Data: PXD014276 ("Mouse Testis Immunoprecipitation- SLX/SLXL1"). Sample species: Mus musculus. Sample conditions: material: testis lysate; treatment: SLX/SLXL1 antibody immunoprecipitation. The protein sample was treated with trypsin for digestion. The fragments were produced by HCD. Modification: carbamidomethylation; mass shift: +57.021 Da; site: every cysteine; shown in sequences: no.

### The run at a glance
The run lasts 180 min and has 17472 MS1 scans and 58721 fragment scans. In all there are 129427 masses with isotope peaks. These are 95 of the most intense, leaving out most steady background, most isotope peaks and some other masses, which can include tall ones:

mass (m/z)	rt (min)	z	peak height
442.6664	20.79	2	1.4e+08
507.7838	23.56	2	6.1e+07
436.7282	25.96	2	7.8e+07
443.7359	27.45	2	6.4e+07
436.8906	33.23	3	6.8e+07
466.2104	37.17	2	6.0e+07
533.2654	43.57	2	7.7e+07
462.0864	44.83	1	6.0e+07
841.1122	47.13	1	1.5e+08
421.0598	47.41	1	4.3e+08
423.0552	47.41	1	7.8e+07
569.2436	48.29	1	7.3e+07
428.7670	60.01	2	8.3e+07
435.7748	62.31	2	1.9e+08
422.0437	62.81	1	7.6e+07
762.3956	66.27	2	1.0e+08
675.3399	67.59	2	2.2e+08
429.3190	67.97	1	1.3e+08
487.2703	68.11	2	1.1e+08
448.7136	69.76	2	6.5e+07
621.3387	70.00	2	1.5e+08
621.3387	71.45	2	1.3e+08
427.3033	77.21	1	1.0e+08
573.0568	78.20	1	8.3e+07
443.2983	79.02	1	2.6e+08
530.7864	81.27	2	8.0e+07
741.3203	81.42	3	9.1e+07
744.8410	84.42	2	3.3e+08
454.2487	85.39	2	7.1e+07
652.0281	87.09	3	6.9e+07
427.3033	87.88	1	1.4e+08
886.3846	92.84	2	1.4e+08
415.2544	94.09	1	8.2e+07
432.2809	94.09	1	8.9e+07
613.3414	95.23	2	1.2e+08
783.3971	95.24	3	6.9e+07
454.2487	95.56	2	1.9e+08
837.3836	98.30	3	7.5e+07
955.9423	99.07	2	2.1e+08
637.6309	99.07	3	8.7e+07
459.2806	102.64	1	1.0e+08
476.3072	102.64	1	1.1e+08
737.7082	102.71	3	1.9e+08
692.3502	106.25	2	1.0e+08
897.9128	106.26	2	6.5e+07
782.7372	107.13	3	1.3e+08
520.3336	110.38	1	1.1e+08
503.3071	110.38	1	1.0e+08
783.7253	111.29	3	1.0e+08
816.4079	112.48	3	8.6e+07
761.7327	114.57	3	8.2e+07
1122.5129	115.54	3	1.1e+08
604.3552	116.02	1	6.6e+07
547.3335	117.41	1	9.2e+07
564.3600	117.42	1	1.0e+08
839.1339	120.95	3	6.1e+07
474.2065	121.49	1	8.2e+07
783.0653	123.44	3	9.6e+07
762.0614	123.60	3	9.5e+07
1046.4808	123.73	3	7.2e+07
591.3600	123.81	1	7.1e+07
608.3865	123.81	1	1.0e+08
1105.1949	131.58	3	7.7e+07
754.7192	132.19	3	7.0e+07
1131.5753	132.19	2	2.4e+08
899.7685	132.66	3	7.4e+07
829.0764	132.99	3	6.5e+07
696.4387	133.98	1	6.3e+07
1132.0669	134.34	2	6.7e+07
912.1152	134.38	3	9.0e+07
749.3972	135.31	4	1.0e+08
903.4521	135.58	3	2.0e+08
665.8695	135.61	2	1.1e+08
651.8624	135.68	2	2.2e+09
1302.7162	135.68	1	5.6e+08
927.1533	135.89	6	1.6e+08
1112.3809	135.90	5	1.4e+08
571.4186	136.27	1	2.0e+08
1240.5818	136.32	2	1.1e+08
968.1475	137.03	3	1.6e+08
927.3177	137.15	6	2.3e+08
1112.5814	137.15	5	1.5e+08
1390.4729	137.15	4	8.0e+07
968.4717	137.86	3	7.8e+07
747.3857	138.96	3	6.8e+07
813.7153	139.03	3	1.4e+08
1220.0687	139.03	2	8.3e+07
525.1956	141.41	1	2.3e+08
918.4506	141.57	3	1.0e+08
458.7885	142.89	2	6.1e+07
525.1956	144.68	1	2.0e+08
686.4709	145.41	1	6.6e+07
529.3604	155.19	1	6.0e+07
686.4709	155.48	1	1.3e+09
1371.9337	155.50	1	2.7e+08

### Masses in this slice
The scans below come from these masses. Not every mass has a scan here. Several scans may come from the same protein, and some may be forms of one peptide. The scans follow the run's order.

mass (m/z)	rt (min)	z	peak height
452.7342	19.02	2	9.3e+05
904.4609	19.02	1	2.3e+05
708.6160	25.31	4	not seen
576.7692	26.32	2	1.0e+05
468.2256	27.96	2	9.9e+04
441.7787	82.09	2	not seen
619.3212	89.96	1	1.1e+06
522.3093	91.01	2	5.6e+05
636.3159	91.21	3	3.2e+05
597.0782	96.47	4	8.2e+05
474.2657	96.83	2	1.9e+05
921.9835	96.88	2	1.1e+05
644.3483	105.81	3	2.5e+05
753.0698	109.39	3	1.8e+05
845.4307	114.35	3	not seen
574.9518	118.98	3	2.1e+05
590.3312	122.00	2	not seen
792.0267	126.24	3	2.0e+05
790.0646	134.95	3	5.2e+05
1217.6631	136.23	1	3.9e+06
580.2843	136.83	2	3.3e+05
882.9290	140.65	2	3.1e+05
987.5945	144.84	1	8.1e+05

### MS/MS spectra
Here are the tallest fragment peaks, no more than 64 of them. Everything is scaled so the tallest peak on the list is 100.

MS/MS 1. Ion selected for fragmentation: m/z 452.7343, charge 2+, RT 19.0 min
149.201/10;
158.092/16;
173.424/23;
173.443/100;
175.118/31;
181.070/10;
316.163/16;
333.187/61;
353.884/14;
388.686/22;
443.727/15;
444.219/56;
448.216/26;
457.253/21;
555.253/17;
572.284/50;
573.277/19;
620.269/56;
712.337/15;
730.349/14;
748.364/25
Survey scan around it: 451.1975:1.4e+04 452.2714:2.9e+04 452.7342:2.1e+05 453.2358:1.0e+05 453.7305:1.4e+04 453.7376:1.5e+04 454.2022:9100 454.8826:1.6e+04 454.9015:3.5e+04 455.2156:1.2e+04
Fragment ions:
y1-17: 158.092
y1: 175.118
y3-17: 316.163
y3: 333.187
y7(2+): 388.686
p-18(2+): 443.727
p-17(2+): 444.219
y4: 448.216
b4: 457.253
b5-17: 555.253
b5: 572.284
y6: 620.269
b7-18: 712.337
b7: 730.349
Peptide call: KRGDDASR - 99%

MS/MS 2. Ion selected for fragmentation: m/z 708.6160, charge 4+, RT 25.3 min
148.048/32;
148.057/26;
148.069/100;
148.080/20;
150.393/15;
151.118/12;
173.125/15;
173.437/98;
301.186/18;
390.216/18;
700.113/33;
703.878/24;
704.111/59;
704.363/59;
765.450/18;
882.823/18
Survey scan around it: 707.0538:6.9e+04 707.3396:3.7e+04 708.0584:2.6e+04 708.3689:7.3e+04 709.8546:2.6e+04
Fragment ions: -
Peptide call: unassigned

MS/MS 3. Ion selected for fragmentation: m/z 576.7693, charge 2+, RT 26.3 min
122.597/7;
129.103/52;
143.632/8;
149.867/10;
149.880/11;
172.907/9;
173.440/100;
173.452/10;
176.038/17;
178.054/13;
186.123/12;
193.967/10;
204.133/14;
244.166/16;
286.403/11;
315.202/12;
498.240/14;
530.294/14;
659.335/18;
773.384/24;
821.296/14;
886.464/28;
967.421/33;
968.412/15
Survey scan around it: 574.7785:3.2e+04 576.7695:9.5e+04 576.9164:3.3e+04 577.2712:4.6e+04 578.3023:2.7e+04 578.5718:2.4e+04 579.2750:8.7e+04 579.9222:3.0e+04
Fragment ions:
y1-18: 129.103
b2: 186.123
y2: 204.133
y4: 498.240
y9: 967.421
Peptide call: GKGGSMHMYGK - 90%

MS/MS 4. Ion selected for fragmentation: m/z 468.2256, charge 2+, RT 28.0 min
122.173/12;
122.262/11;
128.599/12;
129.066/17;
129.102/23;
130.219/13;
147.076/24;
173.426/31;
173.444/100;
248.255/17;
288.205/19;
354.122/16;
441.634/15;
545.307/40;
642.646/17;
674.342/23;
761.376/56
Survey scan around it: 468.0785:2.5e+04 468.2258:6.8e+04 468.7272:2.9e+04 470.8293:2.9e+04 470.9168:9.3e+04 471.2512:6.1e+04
Fragment ions:
a2: 147.076
y2: 288.205
y4: 545.307
y5: 674.342
y6: 761.376
Peptide call: SSSEQELR - 99%

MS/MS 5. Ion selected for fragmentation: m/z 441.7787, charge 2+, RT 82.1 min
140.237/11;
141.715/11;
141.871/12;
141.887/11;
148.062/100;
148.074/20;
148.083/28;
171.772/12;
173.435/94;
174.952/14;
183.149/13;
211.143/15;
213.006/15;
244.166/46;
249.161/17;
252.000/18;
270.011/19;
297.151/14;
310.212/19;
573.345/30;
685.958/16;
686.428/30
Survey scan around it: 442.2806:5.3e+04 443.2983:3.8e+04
Fragment ions:
y2: 244.166
b3: 310.212
y5: 573.345
y6: 686.428
Peptide call: VPLVVMPK - 90%

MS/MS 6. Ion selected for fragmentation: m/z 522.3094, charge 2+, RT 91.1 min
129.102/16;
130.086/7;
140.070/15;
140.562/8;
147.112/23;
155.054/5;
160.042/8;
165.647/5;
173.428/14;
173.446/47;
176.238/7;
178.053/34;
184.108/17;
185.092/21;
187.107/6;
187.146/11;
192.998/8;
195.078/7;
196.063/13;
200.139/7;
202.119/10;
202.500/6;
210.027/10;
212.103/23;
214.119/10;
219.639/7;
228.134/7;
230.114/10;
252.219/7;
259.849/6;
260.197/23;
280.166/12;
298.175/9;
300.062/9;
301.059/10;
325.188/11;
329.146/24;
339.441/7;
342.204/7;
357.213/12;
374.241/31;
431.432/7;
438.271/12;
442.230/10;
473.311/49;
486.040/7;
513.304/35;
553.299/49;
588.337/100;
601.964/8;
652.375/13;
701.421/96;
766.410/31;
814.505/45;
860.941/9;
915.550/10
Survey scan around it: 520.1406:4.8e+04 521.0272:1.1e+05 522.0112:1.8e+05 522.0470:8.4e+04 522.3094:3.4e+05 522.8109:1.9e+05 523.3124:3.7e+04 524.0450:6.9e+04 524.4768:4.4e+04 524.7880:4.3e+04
Fragment ions:
y1-18: 129.102
y1-17: 130.086
y1: 147.112
int. NL-28: 200.139
a2: 202.119
b2-18: 212.103
int. VN: 214.119
int. NL: 228.134
b2: 230.114
y2: 260.197
b3-18: 325.188
int. DVN: 329.146
int. ILD: 342.204
y3-17: 357.213
y3: 374.241
b4-18: 438.271
int. LDVN: 442.230
y4: 473.311
p-18(2+): 513.304
b5-18: 553.299
y5: 588.337
y6: 701.421
b7-18: 766.410
y7: 814.505
y8: 915.550
Peptide call: QTILDVNLK - 99%

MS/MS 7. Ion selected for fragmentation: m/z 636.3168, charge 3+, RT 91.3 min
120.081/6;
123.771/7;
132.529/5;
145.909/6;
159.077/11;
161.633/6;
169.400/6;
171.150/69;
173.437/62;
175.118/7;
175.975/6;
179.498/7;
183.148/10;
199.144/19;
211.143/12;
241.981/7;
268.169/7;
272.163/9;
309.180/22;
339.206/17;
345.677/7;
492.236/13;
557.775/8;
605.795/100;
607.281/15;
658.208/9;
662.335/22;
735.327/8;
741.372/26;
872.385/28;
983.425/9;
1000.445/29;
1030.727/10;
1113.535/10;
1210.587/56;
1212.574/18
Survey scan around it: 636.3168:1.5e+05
Fragment ions: -
Peptide call: no confident match

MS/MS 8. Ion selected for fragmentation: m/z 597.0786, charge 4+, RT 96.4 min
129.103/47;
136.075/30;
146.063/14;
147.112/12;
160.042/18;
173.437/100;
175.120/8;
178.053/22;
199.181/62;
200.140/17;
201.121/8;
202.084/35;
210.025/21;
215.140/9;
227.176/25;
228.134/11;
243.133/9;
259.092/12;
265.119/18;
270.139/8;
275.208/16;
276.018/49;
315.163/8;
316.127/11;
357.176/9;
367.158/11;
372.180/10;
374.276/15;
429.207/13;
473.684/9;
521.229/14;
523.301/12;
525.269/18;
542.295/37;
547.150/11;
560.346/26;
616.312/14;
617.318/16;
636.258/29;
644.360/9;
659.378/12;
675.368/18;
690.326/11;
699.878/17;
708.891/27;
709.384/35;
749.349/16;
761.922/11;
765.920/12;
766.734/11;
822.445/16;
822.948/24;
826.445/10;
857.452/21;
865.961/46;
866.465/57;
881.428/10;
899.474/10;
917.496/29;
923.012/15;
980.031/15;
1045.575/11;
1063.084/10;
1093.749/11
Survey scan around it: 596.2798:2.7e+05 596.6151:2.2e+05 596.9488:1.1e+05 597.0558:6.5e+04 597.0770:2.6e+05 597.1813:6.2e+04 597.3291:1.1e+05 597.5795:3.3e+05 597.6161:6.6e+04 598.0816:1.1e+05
Fragment ions:
y1-18: 129.103
y1: 147.112
a2: 199.181
b2: 227.176
y2: 275.208
int. SNN: 316.127
int. NIE: 357.176
y3: 374.276
int. ISNN: 429.207
y9(2+): 523.301
b5-17: 525.269
b5: 542.295
y5: 560.346
y11(2+): 644.360
y6: 675.368
y12-18(2+): 699.878
y12(2+): 708.891
y14(2+): 822.445
y14(2+) iso1: 822.948
y15-17(2+): 857.452
y15(2+): 865.961
y15(2+) iso1: 866.465
y8-18: 899.474
y8: 917.496
y9: 1045.575
Peptide call: IISNNLSNIEELKEIDADVKK - 99%

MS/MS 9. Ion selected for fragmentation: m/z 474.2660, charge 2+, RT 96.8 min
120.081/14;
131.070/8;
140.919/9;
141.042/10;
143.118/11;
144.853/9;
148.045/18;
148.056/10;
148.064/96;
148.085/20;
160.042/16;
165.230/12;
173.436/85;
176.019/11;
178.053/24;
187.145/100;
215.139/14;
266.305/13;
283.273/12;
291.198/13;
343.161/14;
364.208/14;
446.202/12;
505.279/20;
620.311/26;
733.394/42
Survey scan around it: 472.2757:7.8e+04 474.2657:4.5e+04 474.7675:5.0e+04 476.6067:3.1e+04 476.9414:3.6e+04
Fragment ions:
a2: 187.145
b2: 215.139
int. DLN: 343.161
y4: 505.279
y5: 620.311
y6: 733.394
Peptide call: TLLDLNMK - 90%

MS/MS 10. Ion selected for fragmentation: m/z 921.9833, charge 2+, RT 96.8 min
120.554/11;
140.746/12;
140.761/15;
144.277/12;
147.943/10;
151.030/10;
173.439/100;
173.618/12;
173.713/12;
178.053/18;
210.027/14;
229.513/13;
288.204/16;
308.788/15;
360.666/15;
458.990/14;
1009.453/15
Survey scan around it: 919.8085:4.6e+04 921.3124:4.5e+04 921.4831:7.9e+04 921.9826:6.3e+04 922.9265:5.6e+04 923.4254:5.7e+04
Fragment ions: -
Peptide call: no reliable match

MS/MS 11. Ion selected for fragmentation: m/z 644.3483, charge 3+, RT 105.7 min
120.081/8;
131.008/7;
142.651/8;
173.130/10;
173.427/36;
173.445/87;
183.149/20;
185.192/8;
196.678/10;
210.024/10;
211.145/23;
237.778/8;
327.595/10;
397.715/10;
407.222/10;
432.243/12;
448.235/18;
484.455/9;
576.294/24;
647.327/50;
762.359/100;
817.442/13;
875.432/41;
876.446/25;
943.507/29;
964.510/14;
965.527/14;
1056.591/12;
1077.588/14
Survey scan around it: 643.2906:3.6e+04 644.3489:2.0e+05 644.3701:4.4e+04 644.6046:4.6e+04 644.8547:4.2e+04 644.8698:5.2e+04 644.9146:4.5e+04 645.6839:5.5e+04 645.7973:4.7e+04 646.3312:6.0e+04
Fragment ions:
y3: 448.235
y4: 576.294
y5: 647.327
y6: 762.359
y7: 875.432
b9: 943.507
b10: 1056.591
Peptide call: TKVTVLEGDILDAQCLR - 90%

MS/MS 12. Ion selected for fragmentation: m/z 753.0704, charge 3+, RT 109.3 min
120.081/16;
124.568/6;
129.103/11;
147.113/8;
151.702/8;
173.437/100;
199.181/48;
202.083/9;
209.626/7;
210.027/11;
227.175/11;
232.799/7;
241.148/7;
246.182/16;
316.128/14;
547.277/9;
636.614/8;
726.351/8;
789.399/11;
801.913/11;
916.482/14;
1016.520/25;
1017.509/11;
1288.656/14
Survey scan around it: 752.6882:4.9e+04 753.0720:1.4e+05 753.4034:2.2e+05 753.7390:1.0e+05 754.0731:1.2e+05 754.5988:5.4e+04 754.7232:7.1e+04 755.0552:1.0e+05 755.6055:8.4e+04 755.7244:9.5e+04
Against scan 8, this peptide measures about 128.10 Da lighter. Shared peaks include that scan's b2 and y1. Moved by the same mass, divided by the ion's charge: scan 8's y3 to 246.182 (y2 here), y6 to 547.277 (y5 here), y8 to 789.399 (y7 here), y15(2+) to 801.913 (y14(2+) here).
Fragment ions:
y1-18: 129.103
y1: 147.113
a2: 199.181
b2: 227.175
y2: 246.182
y5: 547.277
y7: 789.399
y14(2+): 801.913
y11: 1288.656
Peptide call: IISNNLSNIEELKEIDADVK - 90%

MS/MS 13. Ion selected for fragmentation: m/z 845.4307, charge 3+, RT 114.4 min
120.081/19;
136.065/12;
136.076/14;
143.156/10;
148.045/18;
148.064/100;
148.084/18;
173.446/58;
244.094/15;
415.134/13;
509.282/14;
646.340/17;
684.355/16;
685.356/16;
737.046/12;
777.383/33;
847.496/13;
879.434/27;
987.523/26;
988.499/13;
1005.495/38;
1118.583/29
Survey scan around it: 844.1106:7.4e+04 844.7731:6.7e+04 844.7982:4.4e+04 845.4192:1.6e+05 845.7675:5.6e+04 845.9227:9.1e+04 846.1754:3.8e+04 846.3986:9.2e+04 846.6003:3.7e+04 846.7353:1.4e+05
Fragment ions: -
Peptide call: no peptide assigned
Seems to contain ions of: LTNENLDLMEQLEK, charge 2, m/z 845.42; its peaks: y5 646.340, b6 685.356, y6 777.383, y8 1005.495, y9 1118.583

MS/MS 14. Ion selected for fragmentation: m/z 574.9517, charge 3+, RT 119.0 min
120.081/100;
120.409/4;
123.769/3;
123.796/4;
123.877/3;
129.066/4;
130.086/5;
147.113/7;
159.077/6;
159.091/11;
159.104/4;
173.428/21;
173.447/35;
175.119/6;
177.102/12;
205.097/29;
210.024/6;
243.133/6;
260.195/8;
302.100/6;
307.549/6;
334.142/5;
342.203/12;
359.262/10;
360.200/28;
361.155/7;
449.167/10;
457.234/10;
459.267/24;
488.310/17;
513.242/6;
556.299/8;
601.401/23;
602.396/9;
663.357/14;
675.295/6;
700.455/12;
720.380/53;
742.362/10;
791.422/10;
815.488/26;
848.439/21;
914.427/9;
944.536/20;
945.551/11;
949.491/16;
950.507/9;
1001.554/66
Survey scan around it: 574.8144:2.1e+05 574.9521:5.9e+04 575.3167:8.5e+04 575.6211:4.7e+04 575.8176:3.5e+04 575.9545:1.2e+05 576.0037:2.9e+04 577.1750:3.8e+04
Fragment ions:
immonium F: 120.081
b2: 129.066
int. TG: 159.077
immonium W: 159.091
y1: 175.119
y3: 360.200
int. SCL: 361.155
y4: 459.267
y6: 663.357
b6: 675.295
y7: 720.380
y8: 791.422
y9: 848.439
b9-18: 914.427
y10: 949.491
Peptide call: AGWSCLVTGAGGFVGQR - 99%
Probably co-isolated: FGEDVLEVIK, charge 2, m/z 574.81; its peaks: y1 147.113, b2 205.097, b3 334.142, b4 449.167, y4 488.310, y7 815.488, y8 944.536, y9 1001.554

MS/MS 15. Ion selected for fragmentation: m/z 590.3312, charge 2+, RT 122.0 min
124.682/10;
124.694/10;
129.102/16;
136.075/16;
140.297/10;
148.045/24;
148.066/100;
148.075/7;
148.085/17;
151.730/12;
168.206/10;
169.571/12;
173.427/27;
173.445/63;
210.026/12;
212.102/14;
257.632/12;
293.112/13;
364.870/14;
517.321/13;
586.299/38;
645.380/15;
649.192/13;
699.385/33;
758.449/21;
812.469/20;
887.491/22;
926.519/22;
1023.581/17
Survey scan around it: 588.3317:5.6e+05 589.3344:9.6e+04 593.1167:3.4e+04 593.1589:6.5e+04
Fragment ions:
a2: 129.102
immonium Y: 136.075
y4: 586.299
y5: 699.385
y6: 812.469
y7: 926.519
y8: 1023.581
Peptide call: GVPNLLTFYR - 99%

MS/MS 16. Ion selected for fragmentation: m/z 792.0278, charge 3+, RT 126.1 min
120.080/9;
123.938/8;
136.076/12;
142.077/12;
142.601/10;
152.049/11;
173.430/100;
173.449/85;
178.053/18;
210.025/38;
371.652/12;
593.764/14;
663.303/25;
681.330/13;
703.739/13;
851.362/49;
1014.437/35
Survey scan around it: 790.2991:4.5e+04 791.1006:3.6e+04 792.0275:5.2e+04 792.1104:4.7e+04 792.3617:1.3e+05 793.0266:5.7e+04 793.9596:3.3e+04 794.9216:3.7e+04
Fragment ions:
immonium F: 120.080
immonium Y: 136.076
y6: 663.303
y8: 851.362
y9: 1014.437
Peptide call: LPCVFICENNLYGMGTSNER - 60%

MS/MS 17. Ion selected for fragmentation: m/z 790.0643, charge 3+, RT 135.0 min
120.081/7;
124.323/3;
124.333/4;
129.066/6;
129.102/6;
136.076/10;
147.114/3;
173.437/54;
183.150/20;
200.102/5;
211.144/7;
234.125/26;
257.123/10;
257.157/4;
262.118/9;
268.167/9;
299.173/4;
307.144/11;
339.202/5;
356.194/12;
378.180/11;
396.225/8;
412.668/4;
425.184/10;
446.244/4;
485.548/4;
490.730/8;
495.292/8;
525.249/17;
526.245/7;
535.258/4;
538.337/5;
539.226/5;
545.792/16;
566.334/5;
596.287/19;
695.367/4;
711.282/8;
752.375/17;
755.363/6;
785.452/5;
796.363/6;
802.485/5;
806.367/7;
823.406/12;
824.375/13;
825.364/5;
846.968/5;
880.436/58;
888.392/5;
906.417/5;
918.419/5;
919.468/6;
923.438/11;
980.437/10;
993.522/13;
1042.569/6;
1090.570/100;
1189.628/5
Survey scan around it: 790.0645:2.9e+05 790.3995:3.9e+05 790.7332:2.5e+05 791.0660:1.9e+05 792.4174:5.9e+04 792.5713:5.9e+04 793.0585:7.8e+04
Fragment ions:
immonium F: 120.081
int. GA: 129.066
y1-18: 129.102
immonium Y: 136.076
y1: 147.114
int. PL-28: 183.150
int. AQ: 200.102
int. PL: 211.144
a2: 234.125
int. GAQ: 257.123
b2: 262.118
int. PLG: 268.167
int. AQV: 299.173
y2: 307.144
int. PLGA: 339.202
int. VGAQ: 356.194
y3: 378.180
int. AQVP: 396.225
b3: 425.184
int. PLGAGV: 495.292
y4: 525.249
b5: 539.226
y11(2+): 545.792
y5: 596.287
y6: 695.367
b7: 711.282
y7: 752.375
y8: 823.406
y9: 880.436
b9-17: 906.417
b9: 923.438
b10: 980.437
y10: 993.522
y11: 1090.570
y12: 1189.628
Peptide call: NFYGGN(deam)GIVGAQVPLGAGVAFACK - 95%

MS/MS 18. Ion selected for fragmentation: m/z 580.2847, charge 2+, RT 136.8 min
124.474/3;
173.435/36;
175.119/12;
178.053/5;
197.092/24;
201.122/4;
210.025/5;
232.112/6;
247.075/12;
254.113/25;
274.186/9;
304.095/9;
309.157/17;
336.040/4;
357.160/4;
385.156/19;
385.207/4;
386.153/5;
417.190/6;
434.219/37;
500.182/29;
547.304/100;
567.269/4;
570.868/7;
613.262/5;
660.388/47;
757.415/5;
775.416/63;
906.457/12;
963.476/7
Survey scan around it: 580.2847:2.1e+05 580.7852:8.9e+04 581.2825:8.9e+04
Fragment ions:
y1: 175.119
b2: 197.092
int. MD: 247.075
b3: 254.113
y2: 274.186
int. GMD: 304.095
a4: 357.160
b4: 385.156
y3-17: 417.190
y3: 434.219
b5: 500.182
y4: 547.304
b6: 613.262
y5: 660.388
y6: 775.416
y7: 906.457
y8: 963.476
Peptide call: VN(-nh3)GMDILCVR - 75%

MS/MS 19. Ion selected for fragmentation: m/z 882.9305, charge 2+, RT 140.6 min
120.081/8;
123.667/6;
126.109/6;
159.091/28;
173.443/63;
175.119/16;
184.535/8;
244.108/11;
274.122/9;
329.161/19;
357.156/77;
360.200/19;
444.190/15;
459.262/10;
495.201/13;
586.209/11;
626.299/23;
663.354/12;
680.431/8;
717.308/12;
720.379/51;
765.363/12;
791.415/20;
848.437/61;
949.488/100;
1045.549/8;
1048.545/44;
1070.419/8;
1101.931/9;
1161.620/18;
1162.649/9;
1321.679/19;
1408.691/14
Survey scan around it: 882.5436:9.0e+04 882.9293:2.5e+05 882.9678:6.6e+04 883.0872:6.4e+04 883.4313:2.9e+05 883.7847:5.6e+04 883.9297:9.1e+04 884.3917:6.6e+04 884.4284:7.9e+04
Compared with scan 14, the neutral mass is about 42.01 Da heavier. The peaks in common include scan 14's y1, y3, y4, y6, y7, y8, y9 and y10. Moved by the same mass: that scan's b6 to 717.308.
Fragment ions:
immonium F: 120.081
immonium W: 159.091
y1: 175.119
int. GW: 244.108
int. CL: 274.122
a3: 329.161
b3: 357.156
y3: 360.200
b4: 444.190
y4: 459.262
b5-18: 586.209
y6: 663.354
b6: 717.308
y7: 720.379
y8: 791.415
y9: 848.437
y10: 949.488
y11: 1048.545
y12: 1161.620
y13: 1321.679
y14: 1408.691
Peptide call: (ac)-AGWSCLVTGAGGFVGQR - 99%

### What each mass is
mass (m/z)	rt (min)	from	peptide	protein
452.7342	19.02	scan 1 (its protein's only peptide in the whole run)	KRGDDASR	Tnp1 (rests on one peptide)
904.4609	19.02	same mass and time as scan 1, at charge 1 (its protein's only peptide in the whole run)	KRGDDASR	Tnp1 (rests on one peptide)
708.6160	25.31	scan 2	unknown	-
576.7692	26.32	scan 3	GKGGSMHMYGK	Pdha2
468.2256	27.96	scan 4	SSSEQELR	Sh3glb1
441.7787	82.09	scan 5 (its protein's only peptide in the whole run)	VPLVVMPK	Cfap70 (rests on one peptide)
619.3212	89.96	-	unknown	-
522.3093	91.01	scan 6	QTILDVNLK	Hsd3b1 (or a close relative)
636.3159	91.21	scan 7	unknown	-
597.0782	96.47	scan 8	IISNNLSNIEELKEIDADVKK	Pdha2
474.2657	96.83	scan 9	TLLDLNMK	Aard
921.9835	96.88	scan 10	unknown	-
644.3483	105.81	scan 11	TKVTVLEGDILDAQCLR	Hsd3b1
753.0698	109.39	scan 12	IISNNLSNIEELKEIDADVK	Pdha2
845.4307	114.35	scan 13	unknown	-
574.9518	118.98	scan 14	AGWSCLVTGAGGFVGQR	Hsd3b1
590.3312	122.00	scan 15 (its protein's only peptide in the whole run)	GVPNLLTFYR	Spata3 (rests on one peptide)
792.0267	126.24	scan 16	LPCVFICENNLYGMGTSNER (uncertain)	Pdha2, if the peptide is right
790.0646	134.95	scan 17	NFYGGN(deam)GIVGAQVPLGAGVAFACK	Pdha2
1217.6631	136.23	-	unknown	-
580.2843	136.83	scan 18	VN(-nh3)GMDILCVR (uncertain)	Pdha2, if the peptide is right
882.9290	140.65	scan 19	(ac)-AGWSCLVTGAGGFVGQR	Hsd3b1
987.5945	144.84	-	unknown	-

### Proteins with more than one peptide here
- Scans 3, 8, 12 and 17: 4 peptides of Pyruvate dehydrogenase E1 component subunit alpha, testis-specific form, mitochondrial (Pdha2, P35487). These scans cover residues 149-183 and 325-345 of its 391 residues. Scans 16 and 18 may belong here too.
- Scans 6, 11, 14 and 19: 3 peptides of 3 beta-hydroxysteroid dehydrogenase/Delta 5-->4-isomerase type 1 (Hsd3b1, P24815). These scans cover residues 2-18, 54-70 and 95-103 of its 373 residues. 1 of the peptides could also come from a close relative.